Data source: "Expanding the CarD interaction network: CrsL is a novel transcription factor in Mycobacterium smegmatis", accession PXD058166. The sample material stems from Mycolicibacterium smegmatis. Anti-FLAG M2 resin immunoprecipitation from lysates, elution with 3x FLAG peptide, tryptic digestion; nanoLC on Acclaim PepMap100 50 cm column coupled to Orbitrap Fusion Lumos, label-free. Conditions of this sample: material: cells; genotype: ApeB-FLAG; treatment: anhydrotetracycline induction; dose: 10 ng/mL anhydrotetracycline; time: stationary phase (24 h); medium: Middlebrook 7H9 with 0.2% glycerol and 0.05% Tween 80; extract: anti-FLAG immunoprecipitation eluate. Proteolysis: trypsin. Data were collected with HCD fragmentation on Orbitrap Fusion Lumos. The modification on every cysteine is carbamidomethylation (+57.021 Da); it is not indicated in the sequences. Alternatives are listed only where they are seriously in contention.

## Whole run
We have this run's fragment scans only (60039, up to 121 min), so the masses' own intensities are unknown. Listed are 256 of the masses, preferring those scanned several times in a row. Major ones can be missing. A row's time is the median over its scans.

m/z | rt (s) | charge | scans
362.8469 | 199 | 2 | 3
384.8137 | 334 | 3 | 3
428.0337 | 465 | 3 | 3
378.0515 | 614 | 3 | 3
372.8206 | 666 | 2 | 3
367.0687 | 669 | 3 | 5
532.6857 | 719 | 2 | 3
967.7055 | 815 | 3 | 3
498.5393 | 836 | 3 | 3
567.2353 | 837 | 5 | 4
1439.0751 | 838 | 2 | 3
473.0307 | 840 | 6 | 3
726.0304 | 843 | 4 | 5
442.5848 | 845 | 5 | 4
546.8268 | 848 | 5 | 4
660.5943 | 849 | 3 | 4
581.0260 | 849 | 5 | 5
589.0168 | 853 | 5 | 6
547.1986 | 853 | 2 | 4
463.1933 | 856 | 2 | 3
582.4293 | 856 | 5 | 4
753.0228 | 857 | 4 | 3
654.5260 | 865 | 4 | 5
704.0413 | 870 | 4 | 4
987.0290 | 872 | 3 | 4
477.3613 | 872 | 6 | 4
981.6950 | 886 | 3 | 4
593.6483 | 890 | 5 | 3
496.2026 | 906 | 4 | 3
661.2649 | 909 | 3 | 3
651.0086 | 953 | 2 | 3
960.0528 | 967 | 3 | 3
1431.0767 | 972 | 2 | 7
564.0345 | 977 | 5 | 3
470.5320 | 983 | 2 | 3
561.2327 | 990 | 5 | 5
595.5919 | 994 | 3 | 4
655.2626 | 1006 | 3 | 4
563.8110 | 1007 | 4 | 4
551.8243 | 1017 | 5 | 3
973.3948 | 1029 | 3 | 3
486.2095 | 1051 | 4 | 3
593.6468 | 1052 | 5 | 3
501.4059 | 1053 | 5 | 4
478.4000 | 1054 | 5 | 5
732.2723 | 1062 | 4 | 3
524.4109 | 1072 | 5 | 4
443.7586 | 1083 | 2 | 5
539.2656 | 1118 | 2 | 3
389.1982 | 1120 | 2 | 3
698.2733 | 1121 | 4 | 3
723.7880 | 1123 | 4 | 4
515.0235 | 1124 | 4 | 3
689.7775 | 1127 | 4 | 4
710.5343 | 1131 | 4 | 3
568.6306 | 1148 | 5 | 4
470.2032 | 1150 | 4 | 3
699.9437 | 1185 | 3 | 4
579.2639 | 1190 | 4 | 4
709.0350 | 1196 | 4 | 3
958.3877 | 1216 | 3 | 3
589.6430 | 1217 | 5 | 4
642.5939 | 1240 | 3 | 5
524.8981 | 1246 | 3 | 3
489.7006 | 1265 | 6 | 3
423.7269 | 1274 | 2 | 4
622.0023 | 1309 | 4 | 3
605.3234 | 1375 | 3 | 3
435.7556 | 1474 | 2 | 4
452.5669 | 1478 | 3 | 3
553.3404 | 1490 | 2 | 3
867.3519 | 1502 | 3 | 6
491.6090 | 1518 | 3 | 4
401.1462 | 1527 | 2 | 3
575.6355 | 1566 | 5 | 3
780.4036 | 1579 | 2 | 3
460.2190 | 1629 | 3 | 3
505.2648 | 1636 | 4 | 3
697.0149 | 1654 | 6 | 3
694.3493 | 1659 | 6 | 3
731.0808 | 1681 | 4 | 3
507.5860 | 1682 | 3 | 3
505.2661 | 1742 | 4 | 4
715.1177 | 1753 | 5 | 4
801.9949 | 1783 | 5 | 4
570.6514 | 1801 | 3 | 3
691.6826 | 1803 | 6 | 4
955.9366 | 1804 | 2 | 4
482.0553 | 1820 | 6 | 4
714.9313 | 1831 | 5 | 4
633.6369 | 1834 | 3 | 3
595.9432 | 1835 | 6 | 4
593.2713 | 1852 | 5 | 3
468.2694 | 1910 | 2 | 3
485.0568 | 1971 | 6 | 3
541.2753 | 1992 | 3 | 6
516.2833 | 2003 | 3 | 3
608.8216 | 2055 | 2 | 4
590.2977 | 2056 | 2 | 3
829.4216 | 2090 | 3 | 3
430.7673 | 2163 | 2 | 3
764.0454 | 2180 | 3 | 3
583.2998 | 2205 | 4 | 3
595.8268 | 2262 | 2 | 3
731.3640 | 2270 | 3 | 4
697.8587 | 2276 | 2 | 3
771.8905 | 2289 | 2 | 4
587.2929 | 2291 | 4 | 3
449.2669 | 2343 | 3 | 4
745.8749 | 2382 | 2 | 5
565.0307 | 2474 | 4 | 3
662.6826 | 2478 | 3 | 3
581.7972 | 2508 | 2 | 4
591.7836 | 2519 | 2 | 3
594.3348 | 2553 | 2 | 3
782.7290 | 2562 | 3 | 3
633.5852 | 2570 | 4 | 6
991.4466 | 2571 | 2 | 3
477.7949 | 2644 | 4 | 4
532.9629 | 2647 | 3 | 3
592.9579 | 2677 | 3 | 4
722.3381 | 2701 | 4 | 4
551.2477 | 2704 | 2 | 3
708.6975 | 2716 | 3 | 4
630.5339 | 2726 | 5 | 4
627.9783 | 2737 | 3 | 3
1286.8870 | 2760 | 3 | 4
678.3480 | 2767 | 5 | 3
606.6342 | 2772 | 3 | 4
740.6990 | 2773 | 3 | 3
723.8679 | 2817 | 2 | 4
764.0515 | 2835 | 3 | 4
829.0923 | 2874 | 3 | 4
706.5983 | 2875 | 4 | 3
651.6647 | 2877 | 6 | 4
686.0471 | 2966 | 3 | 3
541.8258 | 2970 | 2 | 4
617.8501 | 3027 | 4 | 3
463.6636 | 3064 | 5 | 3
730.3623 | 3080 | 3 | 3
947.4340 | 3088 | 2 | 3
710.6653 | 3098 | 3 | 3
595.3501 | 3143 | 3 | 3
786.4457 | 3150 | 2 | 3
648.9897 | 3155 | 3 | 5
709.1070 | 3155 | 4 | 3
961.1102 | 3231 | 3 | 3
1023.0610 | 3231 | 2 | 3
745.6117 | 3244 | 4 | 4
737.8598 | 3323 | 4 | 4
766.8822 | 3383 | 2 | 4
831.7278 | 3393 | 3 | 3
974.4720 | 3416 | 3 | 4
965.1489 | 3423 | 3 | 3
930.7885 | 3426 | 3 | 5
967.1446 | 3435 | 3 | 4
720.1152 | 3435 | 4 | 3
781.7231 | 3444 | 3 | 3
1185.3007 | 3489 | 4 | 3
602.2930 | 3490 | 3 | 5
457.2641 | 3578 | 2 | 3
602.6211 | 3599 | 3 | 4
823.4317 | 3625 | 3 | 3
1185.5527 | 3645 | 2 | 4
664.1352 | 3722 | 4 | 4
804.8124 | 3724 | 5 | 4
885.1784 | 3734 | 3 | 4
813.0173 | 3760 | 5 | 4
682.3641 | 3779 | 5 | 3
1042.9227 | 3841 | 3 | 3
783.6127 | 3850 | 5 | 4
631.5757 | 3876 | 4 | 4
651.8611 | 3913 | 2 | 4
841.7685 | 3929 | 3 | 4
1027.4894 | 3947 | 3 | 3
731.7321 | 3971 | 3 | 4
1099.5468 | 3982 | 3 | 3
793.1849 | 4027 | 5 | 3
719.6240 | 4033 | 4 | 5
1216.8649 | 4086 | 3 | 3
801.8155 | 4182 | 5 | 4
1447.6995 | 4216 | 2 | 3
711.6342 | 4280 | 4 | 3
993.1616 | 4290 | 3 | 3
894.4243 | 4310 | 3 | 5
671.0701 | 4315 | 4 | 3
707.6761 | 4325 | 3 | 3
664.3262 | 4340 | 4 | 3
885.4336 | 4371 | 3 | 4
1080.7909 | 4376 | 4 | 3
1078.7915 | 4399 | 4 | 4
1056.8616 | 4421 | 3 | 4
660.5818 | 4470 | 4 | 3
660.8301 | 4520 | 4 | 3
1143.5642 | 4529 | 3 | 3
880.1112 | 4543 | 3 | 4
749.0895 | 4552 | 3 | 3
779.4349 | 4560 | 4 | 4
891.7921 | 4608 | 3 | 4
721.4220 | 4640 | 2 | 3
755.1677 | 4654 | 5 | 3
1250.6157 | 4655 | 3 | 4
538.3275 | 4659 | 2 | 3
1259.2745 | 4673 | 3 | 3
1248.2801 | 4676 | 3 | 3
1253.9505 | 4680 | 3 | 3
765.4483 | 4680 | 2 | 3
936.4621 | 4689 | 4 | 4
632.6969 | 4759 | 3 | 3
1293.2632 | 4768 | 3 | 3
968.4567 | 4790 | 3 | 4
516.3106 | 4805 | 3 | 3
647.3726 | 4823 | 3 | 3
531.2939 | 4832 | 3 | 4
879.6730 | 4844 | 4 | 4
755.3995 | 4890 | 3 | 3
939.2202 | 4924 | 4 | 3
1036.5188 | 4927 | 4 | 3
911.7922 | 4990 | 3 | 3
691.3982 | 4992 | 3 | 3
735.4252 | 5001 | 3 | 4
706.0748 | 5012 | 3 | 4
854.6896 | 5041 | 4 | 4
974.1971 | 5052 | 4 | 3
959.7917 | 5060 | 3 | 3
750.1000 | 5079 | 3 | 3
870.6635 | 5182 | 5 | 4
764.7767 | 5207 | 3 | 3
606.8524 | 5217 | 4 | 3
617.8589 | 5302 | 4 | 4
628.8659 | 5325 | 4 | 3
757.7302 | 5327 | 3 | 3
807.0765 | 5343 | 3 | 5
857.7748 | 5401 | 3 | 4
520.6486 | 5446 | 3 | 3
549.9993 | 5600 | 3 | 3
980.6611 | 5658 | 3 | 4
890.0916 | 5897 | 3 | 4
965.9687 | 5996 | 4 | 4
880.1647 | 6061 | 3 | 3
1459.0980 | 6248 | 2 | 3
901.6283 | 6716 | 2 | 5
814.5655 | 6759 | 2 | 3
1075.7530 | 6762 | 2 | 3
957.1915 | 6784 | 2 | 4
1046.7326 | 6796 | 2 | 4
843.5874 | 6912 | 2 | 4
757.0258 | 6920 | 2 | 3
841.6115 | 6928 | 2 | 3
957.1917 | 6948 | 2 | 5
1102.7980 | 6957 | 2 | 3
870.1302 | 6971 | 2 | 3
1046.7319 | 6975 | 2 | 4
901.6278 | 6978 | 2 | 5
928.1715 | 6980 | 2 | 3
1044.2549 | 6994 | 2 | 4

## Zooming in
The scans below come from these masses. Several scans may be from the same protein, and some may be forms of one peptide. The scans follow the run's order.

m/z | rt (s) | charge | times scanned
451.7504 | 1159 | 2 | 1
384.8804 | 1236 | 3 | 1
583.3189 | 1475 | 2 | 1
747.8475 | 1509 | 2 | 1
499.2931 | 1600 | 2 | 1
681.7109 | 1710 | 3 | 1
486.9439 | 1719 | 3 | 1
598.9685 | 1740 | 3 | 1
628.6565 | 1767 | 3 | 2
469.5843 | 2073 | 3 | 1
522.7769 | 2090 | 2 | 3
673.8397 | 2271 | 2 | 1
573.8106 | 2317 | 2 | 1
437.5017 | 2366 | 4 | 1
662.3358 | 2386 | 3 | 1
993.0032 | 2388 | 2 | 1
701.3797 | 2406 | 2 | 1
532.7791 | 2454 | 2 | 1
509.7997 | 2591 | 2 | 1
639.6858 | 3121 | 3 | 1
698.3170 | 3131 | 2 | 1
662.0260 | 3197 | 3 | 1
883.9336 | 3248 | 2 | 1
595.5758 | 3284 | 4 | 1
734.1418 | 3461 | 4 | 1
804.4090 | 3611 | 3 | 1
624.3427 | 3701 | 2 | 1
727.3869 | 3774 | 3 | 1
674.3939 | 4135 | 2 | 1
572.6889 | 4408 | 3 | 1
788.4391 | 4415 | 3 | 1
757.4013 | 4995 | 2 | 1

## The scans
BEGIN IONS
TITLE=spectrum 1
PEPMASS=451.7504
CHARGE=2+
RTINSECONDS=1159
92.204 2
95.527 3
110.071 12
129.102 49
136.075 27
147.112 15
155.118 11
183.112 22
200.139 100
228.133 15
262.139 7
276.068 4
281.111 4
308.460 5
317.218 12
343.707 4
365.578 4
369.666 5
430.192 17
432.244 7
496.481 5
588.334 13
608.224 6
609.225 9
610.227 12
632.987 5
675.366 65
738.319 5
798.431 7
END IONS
Best candidate: NLSGVDAVK
Probability: 0.99
From: Integral membrane protein (MSMEI_5130, I7GF28)
Ions assigned:
y1: 147.11
y3: 317.22
y4: 432.24
y6: 588.33
y7: 675.37
b2: 228.13
y1-H2O: 129.10
a2: 200.14

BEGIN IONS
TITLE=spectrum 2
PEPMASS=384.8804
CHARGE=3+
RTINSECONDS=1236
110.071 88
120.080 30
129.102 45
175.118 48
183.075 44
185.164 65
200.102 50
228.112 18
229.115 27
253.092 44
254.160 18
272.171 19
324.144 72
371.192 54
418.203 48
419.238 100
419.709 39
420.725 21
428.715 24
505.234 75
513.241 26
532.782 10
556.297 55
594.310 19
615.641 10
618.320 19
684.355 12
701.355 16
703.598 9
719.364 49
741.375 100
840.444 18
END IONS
Best candidate: AQLVGQHPRF
Probability: 0.99
From: Phosphoribosylformylglycinamidine cyclo-ligase (purM, A0R4D8)
Ions assigned:
y3: 419.24
y4: 556.30
y5: 684.36
y6: 741.38
y6^2: 371.19
y7: 840.44
y7^2: 420.73
b2: 200.10
y9-NH3^2: 532.78
b2-NH3: 183.08
int PR: 254.16
H immonium: 110.07
F immonium: 120.08
Probably mixed in: LWHTLSGGER (3+, m/z 385.87): y1 175.12, y4 418.20, y5 505.23, y6 618.32, y7 719.36

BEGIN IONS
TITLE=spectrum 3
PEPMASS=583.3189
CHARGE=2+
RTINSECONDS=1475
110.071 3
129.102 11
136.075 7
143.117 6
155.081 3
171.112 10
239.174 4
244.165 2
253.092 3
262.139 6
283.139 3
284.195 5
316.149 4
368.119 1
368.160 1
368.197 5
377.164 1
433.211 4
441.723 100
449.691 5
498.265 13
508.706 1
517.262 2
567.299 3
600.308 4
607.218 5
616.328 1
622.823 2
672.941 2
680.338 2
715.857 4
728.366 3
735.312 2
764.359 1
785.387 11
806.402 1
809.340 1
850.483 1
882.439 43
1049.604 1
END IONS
Best candidate: GLLPGQQRPAE
Probability: 0.99
From: Integral membrane protein (MSMEI_4511, I7FHW5)
Ions assigned:
y3: 316.15
y5: 600.31
y6: 728.37
y7: 785.39
y8: 882.44
y8^2: 441.72
y9^2: 498.27
b2: 171.11
b3: 284.20
b8: 850.48
y8-NH3^2: 433.21
a2: 143.12
int PG: 155.08
int PGQ: 283.14
int PGQQR: 567.30

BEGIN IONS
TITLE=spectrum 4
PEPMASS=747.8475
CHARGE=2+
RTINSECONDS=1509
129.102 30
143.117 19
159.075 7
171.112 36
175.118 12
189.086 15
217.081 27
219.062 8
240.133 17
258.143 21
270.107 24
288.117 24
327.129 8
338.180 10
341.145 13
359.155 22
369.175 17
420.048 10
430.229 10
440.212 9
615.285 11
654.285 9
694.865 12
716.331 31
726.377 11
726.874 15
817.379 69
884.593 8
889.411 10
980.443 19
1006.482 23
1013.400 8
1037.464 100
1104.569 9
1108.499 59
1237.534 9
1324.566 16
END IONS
Best candidate: VASEAGYTTNYYR
Probability: 0.99
From: Integral membrane indolylacetylinositol arabinosyltransferase EmbA (embA, I7GFQ4)
Ions assigned:
y1: 175.12
y2: 338.18
y4: 615.29
y5: 716.33
y6: 817.38
y7: 980.44
y8: 1037.46
y9: 1108.50
y10: 1237.53
y11: 1324.57
b2: 171.11
b3: 258.14
b3-H2O: 240.13
b4-H2O: 369.18
b5-H2O: 440.21
a2: 143.12
int AS: 159.08
int SE-CO: 189.09
int SE: 217.08
int ASE-H2O: 270.11
int ASE: 288.12
int ASEA: 359.16

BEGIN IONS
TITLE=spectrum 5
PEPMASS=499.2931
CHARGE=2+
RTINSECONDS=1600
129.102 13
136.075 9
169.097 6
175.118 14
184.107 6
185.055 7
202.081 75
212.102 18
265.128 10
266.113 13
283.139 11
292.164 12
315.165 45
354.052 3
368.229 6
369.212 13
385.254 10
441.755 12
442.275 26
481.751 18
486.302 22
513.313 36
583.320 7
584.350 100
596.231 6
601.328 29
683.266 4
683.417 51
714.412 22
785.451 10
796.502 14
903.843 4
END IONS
Best candidate: SNLVAAGPIR
Probability: 0.99
From: Enoyl-[acyl-carrier-protein] reductase [NADH] (inhA, P42829)
Ions assigned:
y1: 175.12
y3: 385.25
y4: 442.28
y5: 513.31
y6: 584.35
y7: 683.42
y8: 796.50
b2: 202.08
b3: 315.17
y3-NH3: 368.23
b2-NH3: 185.06
Probably mixed in: NPAIDTPLR (2+, m/z 498.78): b2 212.10, b3 283.14, y4 486.30, y5 601.33, y6 714.41, y7 785.45

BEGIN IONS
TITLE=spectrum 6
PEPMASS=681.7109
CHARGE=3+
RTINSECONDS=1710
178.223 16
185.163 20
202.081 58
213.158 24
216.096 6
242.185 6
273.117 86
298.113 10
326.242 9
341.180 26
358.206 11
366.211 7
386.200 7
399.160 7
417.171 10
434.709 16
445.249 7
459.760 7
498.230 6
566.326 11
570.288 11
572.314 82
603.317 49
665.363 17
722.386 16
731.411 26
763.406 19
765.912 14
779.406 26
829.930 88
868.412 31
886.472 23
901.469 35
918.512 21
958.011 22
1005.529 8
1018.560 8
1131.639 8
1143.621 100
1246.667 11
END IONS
Best candidate: KLAAENGIDLSTVKGTGVGGR
Probability: 0.90
From: Dihydrolipoamide acetyltransferase component of pyruvate dehydrogenase complex (sucB, I7GD73)
Ions assigned:
y5: 445.25
y7: 603.32
y8: 731.41
y8^2: 366.21
y11: 1018.56
y12: 1131.64
y12^2: 566.33
y13: 1246.67
y16^2: 765.91
y19^2: 901.47
y20^2: 958.01
b2: 242.19
int GTG: 216.10
Probably mixed in: IVLMSDGKETVPSNPDNPK (3+, m/z 681.01): b2 213.16, b3 326.24, y3 358.21, y5 570.29, y8 868.41

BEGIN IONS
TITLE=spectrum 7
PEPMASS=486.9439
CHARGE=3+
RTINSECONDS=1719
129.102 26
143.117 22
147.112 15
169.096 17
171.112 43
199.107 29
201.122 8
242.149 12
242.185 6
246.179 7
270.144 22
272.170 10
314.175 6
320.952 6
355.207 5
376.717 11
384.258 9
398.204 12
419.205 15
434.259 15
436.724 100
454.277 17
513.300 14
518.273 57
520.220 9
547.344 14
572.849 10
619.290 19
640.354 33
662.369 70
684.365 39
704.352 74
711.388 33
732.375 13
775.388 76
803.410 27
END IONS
Relative to scan 6, this peptide measures about 584.30 Da lighter. The peaks in common include scan 6's b2. Moved by the same mass: scan 6's y8 to 147.11 (y1 here), y11 to 434.26 (y4 here), y12 to 547.34 (y5 here), y13 to 662.37 (y6 here).
Best candidate: KLAAENGIDLSTVK
Probability: 0.99
From: Dihydrolipoamide acetyltransferase component of pyruvate dehydrogenase complex (sucB, I7GD73)
Ions assigned:
y1: 147.11
y2: 246.18
y4: 434.26
y5: 547.34
y6: 662.37
b2: 242.19
b4: 384.26
b5: 513.30
b6^2: 314.18
b7: 684.37
y1-H2O: 129.10
Probably mixed in: TPAWVM(+15.99)PR (2+, m/z 487.25): b2 199.11, b3 270.14, y2 272.17, y3 419.21, y4 518.27, y5 704.35, y6 775.39

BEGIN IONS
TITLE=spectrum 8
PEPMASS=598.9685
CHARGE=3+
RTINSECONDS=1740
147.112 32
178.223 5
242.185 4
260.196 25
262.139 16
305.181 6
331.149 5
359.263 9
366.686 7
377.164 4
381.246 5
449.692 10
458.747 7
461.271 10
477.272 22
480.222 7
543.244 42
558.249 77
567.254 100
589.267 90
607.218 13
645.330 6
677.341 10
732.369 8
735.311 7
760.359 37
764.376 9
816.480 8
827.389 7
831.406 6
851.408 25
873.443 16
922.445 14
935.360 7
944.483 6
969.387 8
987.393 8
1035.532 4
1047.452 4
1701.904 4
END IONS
Best candidate: DYREPVLASSTDGVGTK
Probability: 0.99
From: Phosphoribosylformylglycinamidine cyclo-ligase (purM, A0R4D8)
Ions assigned:
y1: 147.11
y3: 305.18
y5: 461.27
y7: 677.34
y8: 764.38
y9: 851.41
y10: 922.45
y11: 1035.53
b5^2: 331.15
b6: 760.36
b7: 873.44
b8: 944.48
a6: 732.37
int PVLA: 381.25

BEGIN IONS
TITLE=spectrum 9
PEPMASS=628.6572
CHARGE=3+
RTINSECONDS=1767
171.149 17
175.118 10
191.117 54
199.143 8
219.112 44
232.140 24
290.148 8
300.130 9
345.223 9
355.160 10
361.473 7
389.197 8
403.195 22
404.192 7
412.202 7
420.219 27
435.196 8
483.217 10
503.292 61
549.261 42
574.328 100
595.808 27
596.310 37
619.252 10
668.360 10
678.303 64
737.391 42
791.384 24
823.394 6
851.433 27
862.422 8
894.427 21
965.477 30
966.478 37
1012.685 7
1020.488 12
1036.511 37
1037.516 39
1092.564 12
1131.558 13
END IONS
Best candidate: VVPQEQAPTAAIEEGSTR via the M+1 peak
Probability: 0.90
From: Integral membrane indolylacetylinositol arabinosyltransferase EmbA (embA, I7GFQ4)
Ions assigned:
y1: 175.12
y4: 420.22
y5: 549.26
y6: 678.30
y7: 791.38
y8: 862.42
y11: 1131.56
b2: 199.14
b11: 1092.56
y4-NH3: 403.20
a2: 171.15
int PQE: 355.16
int PQEQ: 483.22

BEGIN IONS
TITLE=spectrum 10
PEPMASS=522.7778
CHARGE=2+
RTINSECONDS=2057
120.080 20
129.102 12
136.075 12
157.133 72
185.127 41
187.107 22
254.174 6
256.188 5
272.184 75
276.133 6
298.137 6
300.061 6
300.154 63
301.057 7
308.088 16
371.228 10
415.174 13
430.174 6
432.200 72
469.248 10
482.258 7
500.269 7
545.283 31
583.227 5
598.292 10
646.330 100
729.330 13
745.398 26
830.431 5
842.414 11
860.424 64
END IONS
Best candidate: ALDVTIPCR
Probability: 0.99
From: Integral membrane indolylacetylinositol arabinosyltransferase EmbA (embA, I7GFQ4)
Ions assigned:
y3: 432.20
y4: 545.28
y5: 646.33
y6: 745.40
y7: 860.42
b2: 185.13
b3: 300.15
b5: 500.27
y3-NH3: 415.17
y7-H2O: 842.41
b5-H2O: 482.26
a2: 157.13

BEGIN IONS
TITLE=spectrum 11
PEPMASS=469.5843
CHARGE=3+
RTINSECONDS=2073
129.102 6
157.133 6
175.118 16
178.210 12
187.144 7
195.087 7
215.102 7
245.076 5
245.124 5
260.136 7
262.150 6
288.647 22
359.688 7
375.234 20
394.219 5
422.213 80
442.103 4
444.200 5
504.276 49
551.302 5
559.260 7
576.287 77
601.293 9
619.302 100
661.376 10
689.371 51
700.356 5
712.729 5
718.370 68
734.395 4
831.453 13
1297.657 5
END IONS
Best candidate: HGLNPGLVDELSR
Probability: 0.99
From: Conserved hypothetical membrane protein (MSMEI_2631, I7G960)
Ions assigned:
y1: 175.12
y2: 262.15
y3: 375.23
y4: 504.28
y5: 619.30
y6: 718.37
y6^2: 359.69
y7: 831.45
b2: 195.09
b4: 422.21
b5^2: 260.14
b6: 576.29
b6^2: 288.65
b7: 689.37
y2-NH3: 245.12
y5-H2O: 601.29
y6-H2O: 700.36
b6-NH3: 559.26
a4: 394.22
a7: 661.38
int VD: 215.10
int DE: 245.08

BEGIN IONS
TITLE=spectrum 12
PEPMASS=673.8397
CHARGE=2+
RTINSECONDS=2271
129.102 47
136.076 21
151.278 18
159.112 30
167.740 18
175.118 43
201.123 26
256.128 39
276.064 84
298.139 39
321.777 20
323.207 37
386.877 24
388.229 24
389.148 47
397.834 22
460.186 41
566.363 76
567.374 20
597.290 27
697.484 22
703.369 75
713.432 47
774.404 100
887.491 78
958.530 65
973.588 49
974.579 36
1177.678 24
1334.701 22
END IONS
Best candidate: DCLALAAETQVR
Probability: 0.99
From: Phosphoribosylformylglycinamidine cyclo-ligase (purM, A0R4D8)
Ions assigned:
y1: 175.12
y6: 703.37
y7: 774.40
y8: 887.49
y9: 958.53
b2: 276.06
b3: 389.15
b4: 460.19

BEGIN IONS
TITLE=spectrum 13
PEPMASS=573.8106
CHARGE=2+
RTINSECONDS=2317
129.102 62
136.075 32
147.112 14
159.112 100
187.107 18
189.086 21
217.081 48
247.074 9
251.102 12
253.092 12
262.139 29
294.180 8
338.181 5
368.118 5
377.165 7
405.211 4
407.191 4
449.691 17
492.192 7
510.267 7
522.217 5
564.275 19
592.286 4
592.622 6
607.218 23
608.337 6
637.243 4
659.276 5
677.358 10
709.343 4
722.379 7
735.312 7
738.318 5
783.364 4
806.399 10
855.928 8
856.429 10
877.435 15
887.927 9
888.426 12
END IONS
Best candidate: LGVAELPEYR
Probability: 0.99
From: Integral membrane indolylacetylinositol arabinosyltransferase EmbA (embA, I7GFQ4)
Ions assigned:
y2: 338.18
y4: 564.28
y5: 677.36
y6: 806.40
y7: 877.44
Y immonium: 136.08

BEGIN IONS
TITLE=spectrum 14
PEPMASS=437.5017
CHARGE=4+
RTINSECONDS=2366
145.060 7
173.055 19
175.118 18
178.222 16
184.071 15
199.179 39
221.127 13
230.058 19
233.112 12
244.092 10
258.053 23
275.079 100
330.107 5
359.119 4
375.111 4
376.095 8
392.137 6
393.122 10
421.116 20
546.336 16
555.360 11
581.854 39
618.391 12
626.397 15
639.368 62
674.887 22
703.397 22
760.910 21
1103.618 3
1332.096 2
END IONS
Best candidate: LIDGADAGRFLTTIKR
Probability: 0.99
From: Dihydrolipoamide acetyltransferase component of pyruvate dehydrogenase complex (sucB, I7GD73)
Ions assigned:
y1: 175.12
y5: 618.39
y9^2: 546.34
y10^2: 581.85
y11^2: 639.37
y12^2: 674.89
y13^2: 703.40
y14^2: 760.91
a2: 199.18
int DG-CO: 145.06
int DG: 173.06
int DGA: 244.09
int DGAD: 359.12

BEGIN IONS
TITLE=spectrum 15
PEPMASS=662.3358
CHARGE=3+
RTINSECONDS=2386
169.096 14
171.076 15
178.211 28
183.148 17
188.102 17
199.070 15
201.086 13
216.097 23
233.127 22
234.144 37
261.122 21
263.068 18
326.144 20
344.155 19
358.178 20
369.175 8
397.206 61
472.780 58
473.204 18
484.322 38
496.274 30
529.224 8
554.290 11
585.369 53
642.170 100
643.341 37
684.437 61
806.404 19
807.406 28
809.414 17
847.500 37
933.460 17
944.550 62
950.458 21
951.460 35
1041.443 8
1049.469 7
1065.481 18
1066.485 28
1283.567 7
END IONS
Best candidate: AEPAPAASSDGSPYVTPLVR
Probability: 0.90
From: Dihydrolipoamide acetyltransferase component of pyruvate dehydrogenase complex (sucB, I7GD73)
Ions assigned:
y4: 484.32
y5: 585.37
y6: 684.44
y7: 847.50
y8: 944.55
y8^2: 472.78
b2: 201.09
b4: 369.18
b12: 1041.44
int PAASSD: 529.22

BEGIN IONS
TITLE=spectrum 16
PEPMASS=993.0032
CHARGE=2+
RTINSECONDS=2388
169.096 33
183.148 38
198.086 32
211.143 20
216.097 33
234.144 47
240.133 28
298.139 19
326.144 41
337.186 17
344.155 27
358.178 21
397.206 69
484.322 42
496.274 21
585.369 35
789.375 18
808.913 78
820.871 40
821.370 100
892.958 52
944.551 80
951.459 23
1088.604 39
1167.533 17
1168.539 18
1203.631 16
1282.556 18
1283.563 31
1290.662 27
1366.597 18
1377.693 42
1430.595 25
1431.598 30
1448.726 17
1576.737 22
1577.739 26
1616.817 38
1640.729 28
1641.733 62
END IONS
The same neutral mass as scan 15, in a different charge state and at about the same time. Shared peaks include that scan's y4, y5 and y8.
Best candidate: AEPAPAASSDGSPYVTPLVR
Probability: 0.99
From: Dihydrolipoamide acetyltransferase component of pyruvate dehydrogenase complex (sucB, I7GD73)
Ions assigned:
y4: 484.32
y5: 585.37
y8: 944.55
y10: 1088.60
y11: 1203.63
y12: 1290.66
y13: 1377.69
y14: 1448.73
y16: 1616.82
y16^2: 808.91
y18^2: 892.96
b3: 298.14
int APA: 240.13
int PAPA: 337.19

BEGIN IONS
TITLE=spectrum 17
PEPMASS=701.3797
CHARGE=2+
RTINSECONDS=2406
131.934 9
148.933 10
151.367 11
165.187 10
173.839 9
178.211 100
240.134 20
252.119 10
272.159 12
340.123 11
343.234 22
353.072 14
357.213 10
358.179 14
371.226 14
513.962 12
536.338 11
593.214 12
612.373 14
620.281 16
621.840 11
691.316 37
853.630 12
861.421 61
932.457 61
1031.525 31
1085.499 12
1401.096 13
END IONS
Best candidate: VSAIVAGIAEGCVR
Probability: 0.90
From: Phosphoribosylformylglycinamidine cyclo-ligase (purM, A0R4D8)
Ions assigned:
y5: 620.28
y6: 691.32
y8: 861.42
y9: 932.46
y10: 1031.53
b4: 371.23
b3-H2O: 240.13
a4: 343.23
int SAI: 272.16

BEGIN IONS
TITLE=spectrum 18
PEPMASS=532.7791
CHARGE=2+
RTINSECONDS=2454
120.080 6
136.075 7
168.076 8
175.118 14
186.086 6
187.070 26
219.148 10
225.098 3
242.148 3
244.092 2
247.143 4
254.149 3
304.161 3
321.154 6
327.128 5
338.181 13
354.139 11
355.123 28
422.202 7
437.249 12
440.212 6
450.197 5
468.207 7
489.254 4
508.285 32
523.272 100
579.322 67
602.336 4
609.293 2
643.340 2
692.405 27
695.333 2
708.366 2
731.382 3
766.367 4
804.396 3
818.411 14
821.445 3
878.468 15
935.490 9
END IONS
Best candidate: VFSEIWQR
Probability: 0.90
From: Integral membrane protein (MSMEI_6485, I7GG15)
Ions assigned:
y1: 175.12
y3: 489.25
y4: 602.34
y5: 731.38
y6: 818.41
b2: 247.14
a2: 219.15
F immonium: 120.08

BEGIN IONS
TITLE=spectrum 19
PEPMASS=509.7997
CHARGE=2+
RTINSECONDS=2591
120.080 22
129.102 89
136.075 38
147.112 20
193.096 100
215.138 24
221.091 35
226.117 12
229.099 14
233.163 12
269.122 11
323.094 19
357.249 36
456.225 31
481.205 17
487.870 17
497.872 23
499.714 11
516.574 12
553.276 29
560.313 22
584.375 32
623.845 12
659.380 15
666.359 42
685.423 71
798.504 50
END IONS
Best candidate: GYLTLNPLK
Probability: 0.95
From: Putative zinc metalloprotease Rip2 (rip2, A0QQH5)
Ions assigned:
y1: 147.11
y3: 357.25
y5: 584.38
y6: 685.42
y7: 798.50
b2: 221.09
y1-H2O: 129.10
a2: 193.10
int LT: 215.14
Y immonium: 136.08

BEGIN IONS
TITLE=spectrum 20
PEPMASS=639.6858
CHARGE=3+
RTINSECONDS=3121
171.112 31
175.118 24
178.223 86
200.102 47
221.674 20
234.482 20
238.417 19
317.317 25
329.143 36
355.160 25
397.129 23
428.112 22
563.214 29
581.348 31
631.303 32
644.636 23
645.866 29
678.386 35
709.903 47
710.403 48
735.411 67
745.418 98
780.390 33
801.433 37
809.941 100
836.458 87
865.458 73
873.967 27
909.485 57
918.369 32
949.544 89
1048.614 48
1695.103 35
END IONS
Best candidate: VAQEAGAELVLTGFDRLK
Probability: 0.99
From: Enoyl-[acyl-carrier-protein] reductase [NADH] (inhA, P42829)
Ions assigned:
y5: 678.39
y6: 735.41
y7: 836.46
y8: 949.54
y9: 1048.61
y10^2: 581.35
y11^2: 645.87
y13^2: 709.90
y14^2: 745.42
y15^2: 809.94
y16^2: 873.97
y17^2: 909.49
b2: 171.11
y15-NH3^2: 801.43
y16-NH3^2: 865.46
int AQ: 200.10
int AQE: 329.14
y13^2 M+1: 710.40

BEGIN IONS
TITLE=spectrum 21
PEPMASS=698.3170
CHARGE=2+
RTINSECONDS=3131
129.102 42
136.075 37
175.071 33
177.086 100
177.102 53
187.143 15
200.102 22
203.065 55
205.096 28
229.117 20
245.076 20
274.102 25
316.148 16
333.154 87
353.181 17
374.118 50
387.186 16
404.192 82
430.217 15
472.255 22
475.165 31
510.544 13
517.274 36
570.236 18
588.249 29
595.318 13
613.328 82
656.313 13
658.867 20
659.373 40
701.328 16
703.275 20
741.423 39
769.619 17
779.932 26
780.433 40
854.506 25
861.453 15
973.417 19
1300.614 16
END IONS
Best candidate: GFQALTDEELDSA
Probability: 0.90
From: Integral membrane protein (MSMEI_6485, I7GG15)
Ions assigned:
y2: 177.09
b2: 205.10
b3: 333.15
b4: 404.19
b5: 517.27
y3-H2O: 274.10
y4-H2O: 387.19
b9-H2O: 973.42
a2: 177.10
int LDS: 316.15
int DEE: 374.12
int TDEE: 475.17

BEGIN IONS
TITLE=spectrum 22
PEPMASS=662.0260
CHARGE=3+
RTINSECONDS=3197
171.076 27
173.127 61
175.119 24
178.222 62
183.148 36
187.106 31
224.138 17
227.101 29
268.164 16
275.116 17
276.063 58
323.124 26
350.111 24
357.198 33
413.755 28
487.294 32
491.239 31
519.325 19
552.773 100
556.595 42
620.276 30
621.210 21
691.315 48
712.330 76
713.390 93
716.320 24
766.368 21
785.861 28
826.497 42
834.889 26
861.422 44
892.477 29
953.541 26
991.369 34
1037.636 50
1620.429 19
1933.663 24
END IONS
Relative to scan 17, the neutral mass is about 582.31 Da heavier. The peaks in common include that scan's y5, y6 and y8. Shifted by that mass: scan 17's b4 to 953.54 (b9 here).
Best candidate: TVPERVSAIVAGIAEGCVR
Probability: 0.90
From: Phosphoribosylformylglycinamidine cyclo-ligase (purM, A0R4D8)
Ions assigned:
y1: 175.12
y4: 491.24
y5: 620.28
y6: 691.32
y8: 861.42
y17^2: 892.48
b9: 953.54
a2: 173.13

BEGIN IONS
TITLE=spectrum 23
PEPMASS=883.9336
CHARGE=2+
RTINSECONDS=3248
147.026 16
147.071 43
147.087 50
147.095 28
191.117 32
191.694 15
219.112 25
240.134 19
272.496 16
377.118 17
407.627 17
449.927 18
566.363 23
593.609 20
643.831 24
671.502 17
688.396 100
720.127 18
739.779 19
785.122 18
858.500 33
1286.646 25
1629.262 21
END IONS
Best candidate: AFFDPSDEGIPITTTR
Probability: 0.90
From: Uncharacterized protein (MSMEI_2529, I7G0C1)
Ions assigned:
y6: 688.40
y8: 858.50
y12: 1286.65
y12^2: 643.83
b2: 219.11
a2: 191.12

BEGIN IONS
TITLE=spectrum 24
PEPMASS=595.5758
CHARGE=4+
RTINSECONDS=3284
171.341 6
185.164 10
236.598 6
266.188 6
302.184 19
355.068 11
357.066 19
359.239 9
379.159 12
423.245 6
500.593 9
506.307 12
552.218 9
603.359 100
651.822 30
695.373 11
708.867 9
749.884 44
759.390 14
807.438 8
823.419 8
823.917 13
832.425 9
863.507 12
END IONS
Best candidate: AKAEFAEREGVNLTFLPFIAR
Probability: 0.90
From: Dihydrolipoamide acetyltransferase component of pyruvate dehydrogenase complex (sucB, I7GD73)
Ions assigned:
y3: 359.24
y4: 506.31
y5: 603.36
y5^2: 302.18
y7: 863.51
b12^2: 651.82
b15^2: 832.43
b14-H2O^2: 749.88
b15-H2O^2: 823.42
b15-NH3^2: 823.92

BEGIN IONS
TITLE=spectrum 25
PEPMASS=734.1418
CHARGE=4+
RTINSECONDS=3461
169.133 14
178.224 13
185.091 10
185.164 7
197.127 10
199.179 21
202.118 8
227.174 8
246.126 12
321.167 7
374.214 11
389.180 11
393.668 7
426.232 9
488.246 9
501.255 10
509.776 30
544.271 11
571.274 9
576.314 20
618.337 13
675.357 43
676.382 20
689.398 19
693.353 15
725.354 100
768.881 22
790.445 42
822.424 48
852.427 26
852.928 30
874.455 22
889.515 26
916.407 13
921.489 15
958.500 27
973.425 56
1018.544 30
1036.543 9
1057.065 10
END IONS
Best candidate: VIPHGLTAELDRGTWTPAPVFGMIAQR
Probability: 0.90
From: Phosphoribosylformylglycinamidine cyclo-ligase (purM, A0R4D8)
Ions assigned:
y3: 374.21
y5: 618.34
y6: 675.36
y7: 822.42
y8: 921.49
y9: 1018.54
y9^2: 509.78
b16^2: 874.46
b18^2: 958.50
a2: 185.16
int TWT: 389.18
int RGTW: 501.26

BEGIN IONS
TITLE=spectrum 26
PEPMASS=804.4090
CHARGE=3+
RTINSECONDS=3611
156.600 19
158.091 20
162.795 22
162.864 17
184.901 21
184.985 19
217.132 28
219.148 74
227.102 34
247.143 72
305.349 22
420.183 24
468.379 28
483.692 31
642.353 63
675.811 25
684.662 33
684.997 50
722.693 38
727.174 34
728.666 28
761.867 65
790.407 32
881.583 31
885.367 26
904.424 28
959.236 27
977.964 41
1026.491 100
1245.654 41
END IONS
Best candidate: VFLPFGLDPSRTPVMGSYGENK
Probability: 0.90
From: Integral membrane indolylacetylinositol arabinosyltransferase EmbA (embA, I7GFQ4)
Ions assigned:
y8: 885.37
y14^2: 761.87
y17^2: 904.42
y18^2: 977.96
y19^2: 1026.49
y19^3: 684.66
b2: 247.14
a2: 219.15
y19^3 M+1: 685.00

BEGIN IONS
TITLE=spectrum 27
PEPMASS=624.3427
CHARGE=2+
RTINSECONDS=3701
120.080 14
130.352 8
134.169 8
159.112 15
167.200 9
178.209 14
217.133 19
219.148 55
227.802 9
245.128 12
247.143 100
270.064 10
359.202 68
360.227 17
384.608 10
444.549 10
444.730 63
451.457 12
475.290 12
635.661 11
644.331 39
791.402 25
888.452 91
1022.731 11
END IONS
Best candidate: VFLPFGLDPSR
Probability: 0.99
From: Integral membrane indolylacetylinositol arabinosyltransferase EmbA (embA, I7GFQ4)
Ions assigned:
y3: 359.20
y6: 644.33
y7: 791.40
y8: 888.45
y8^2: 444.73
b2: 247.14
b3: 360.23
a2: 219.15
int PF-CO: 217.13
int PF: 245.13
F immonium: 120.08

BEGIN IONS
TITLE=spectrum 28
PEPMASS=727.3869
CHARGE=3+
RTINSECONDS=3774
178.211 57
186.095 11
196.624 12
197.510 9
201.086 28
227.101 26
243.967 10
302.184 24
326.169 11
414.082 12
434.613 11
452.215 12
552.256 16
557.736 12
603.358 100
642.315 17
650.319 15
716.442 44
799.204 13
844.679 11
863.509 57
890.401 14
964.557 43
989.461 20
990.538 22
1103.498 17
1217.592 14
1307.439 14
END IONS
Against scan 24, the neutral mass is about 199.14 Da lighter. Shared peaks include scan 24's y5, y5^2 and y7. Shifted by that mass, divided by the ion's charge: that scan's b12^2 to 552.26 (b10^2 here).
Best candidate: AEFAEREGVNLTFLPFIAR
Probability: 0.90
From: Dihydrolipoamide acetyltransferase component of pyruvate dehydrogenase complex (sucB, I7GD73)
Ions assigned:
y5: 603.36
y5^2: 302.18
y6: 716.44
y7: 863.51
y8: 964.56
y17^2: 990.54
b2: 201.09
b8: 890.40
b9: 989.46
b10: 1103.50
b10^2: 552.26
b12-H2O^2: 650.32

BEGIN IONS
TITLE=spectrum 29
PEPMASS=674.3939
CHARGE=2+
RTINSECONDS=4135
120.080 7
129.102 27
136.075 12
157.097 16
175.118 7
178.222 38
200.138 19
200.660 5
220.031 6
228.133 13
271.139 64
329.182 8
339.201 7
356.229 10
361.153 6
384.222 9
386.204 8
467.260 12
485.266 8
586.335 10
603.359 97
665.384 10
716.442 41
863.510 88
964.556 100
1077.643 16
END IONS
Compared with scan 28, this peptide measures about 832.37 Da lighter. Recurring here: that scan's y5, y6, y7 and y8. Moved by the same mass: scan 28's b9 to 157.10 (b2 here), b10 to 271.14 (b3 here).
Best candidate: GVNLTFLPFIAR
Probability: 0.99
From: Dihydrolipoamide acetyltransferase component of pyruvate dehydrogenase complex (sucB, I7GD73)
Ions assigned:
y1: 175.12
y5: 603.36
y6: 716.44
y7: 863.51
y8: 964.56
y9: 1077.64
b2: 157.10
b3: 271.14
b4: 384.22
b5: 485.27
y5-NH3: 586.34
b5-H2O: 467.26
a2: 129.10
a4: 356.23
parent-H2O^2: 665.38
int NL-CO: 200.14
int NL: 228.13
int NLT: 329.18
F immonium: 120.08

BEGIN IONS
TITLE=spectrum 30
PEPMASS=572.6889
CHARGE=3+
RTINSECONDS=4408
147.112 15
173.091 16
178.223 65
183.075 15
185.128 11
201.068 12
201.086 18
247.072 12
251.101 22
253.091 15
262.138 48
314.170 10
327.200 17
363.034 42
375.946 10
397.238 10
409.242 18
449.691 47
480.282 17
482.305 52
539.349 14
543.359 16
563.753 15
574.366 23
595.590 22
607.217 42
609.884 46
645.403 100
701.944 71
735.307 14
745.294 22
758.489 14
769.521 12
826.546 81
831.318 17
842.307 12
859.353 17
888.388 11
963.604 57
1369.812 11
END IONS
Best candidate: EAIIAAAIHGLIVGVIR
Probability: 0.99
From: Integral membrane protein (MSMEI_6485, I7GG15)
Ions assigned:
y5: 543.36
y7: 769.52
y8: 826.55
y9: 963.60
y9^2: 482.31
y11^2: 574.37
y12^2: 609.88
y13^2: 645.40
y14^2: 701.94
y15^2: 758.49
b2: 201.09
b3: 314.17
b2-H2O: 183.08
b4-H2O: 409.24
b5-H2O: 480.28
a2: 173.09
int AI: 185.13
int IAAA: 327.20

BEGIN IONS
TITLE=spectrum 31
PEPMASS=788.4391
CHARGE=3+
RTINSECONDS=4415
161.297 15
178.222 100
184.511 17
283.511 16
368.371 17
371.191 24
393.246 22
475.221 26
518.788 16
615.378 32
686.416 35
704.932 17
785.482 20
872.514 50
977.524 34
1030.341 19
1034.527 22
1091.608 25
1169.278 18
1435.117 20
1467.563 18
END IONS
Best candidate: STSQAIYKPLSMAISVAGGLLAGK
Probability: 0.60
From: Integral membrane protein (MSMEI_6485, I7GG15), if the peptide is right
Ions assigned:
y7: 615.38
y8: 686.42
y9: 785.48
y9^2: 393.25
y10: 872.51

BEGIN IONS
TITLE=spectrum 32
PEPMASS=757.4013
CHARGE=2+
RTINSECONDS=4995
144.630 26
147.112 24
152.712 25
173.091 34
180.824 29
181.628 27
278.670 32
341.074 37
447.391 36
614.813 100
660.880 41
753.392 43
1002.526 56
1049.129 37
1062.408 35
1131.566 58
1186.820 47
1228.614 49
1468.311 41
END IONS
Best candidate: ATLPETFLEAFFK
Probability: 0.90
From: Uncharacterized protein (MSMEI_2529, I7G0C1)
Ions assigned:
y1: 147.11
y9: 1131.57
y10: 1228.61
y10^2: 614.81
b2: 173.09

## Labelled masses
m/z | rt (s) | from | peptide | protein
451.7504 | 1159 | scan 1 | NLSGVDAVK | Integral membrane protein (I7GF28)
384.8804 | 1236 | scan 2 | AQLVGQHPRF | purM
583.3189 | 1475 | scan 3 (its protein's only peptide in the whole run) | GLLPGQQRPAE | Integral membrane protein (I7FHW5) (rests on one peptide)
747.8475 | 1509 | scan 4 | VASEAGYTTNYYR | embA
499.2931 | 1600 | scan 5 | SNLVAAGPIR | inhA
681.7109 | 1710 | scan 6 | KLAAENGIDLSTVKGTGVGGR | sucB
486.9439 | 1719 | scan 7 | KLAAENGIDLSTVK | sucB
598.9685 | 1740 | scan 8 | DYREPVLASSTDGVGTK | purM
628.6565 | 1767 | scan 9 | VVPQEQAPTAAIEEGSTR via the M+1 peak | embA
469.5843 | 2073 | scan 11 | HGLNPGLVDELSR | Conserved hypothetical membrane protein (I7G960)
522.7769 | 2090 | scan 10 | ALDVTIPCR | embA
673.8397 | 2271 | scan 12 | DCLALAAETQVR | purM
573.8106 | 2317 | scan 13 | LGVAELPEYR | embA
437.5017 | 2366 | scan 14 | LIDGADAGRFLTTIKR | sucB
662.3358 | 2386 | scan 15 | AEPAPAASSDGSPYVTPLVR | sucB
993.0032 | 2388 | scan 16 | AEPAPAASSDGSPYVTPLVR | sucB
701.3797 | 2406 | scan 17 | VSAIVAGIAEGCVR | purM
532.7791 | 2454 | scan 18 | VFSEIWQR | Integral membrane protein (I7GG15)
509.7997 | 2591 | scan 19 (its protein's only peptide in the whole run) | GYLTLNPLK | rip2 (rests on one peptide)
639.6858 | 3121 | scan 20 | VAQEAGAELVLTGFDRLK | inhA
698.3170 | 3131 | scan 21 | GFQALTDEELDSA | Integral membrane protein (I7GG15)
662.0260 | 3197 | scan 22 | TVPERVSAIVAGIAEGCVR | purM
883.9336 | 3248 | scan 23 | AFFDPSDEGIPITTTR | Uncharacterized protein (I7G0C1)
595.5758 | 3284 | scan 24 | AKAEFAEREGVNLTFLPFIAR | sucB
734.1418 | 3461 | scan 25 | VIPHGLTAELDRGTWTPAPVFGMIAQR | purM
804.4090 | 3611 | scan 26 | VFLPFGLDPSRTPVMGSYGENK | embA
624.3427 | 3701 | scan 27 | VFLPFGLDPSR | embA
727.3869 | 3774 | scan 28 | AEFAEREGVNLTFLPFIAR | sucB
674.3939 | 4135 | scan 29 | GVNLTFLPFIAR | sucB
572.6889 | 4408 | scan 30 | EAIIAAAIHGLIVGVIR | Integral membrane protein (I7GG15)
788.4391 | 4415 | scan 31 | STSQAIYKPLSMAISVAGGLLAGK (uncertain) | Integral membrane protein (I7GG15), if the peptide is right
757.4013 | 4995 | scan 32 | ATLPETFLEAFFK | Uncharacterized protein (I7G0C1)

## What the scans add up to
- Scans 2, 8, 12, 17, 22 and 25: 6 peptides of Phosphoribosylformylglycinamidine cyclo-ligase (purM, A0R4D8). These scans cover residues 60-76, 120-138, 240-251, 268-294 and 351-360 of its 360 residues.
- Scans 4, 9, 10, 13, 26 and 27: 6 peptides of Integral membrane indolylacetylinositol arabinosyltransferase EmbA (embA, I7GFQ4). These scans cover residues 78-86, 285-297, 826-847, 997-1006 and 1063-1080 of its 1094 residues.
- Scans 5 and 20: 2 peptides of Enoyl-[acyl-carrier-protein] reductase [NADH] (inhA, P42829). These scans cover residues 28-45 and 186-195 of its 269 residues.
- Scans 6, 7, 14, 15, 16, 24, 28 and 29: 7 peptides of Dihydrolipoamide acetyltransferase component of pyruvate dehydrogenase complex (sucB, I7GD73). These scans cover residues 260-300, 392-412 and 557-572 of its 585 residues.
- Scans 18, 21 and 30: 3 peptides of Integral membrane protein (MSMEI_6485, I7GG15). These scans cover residues 26-33, 53-69 and 79-91 of its 91 residues. Scan 31 may belong here too.
- Scans 23 and 32: 2 peptides of Uncharacterized protein (MSMEI_2529, I7G0C1). These scans cover residues 144-159 and 211-223 of its 231 residues.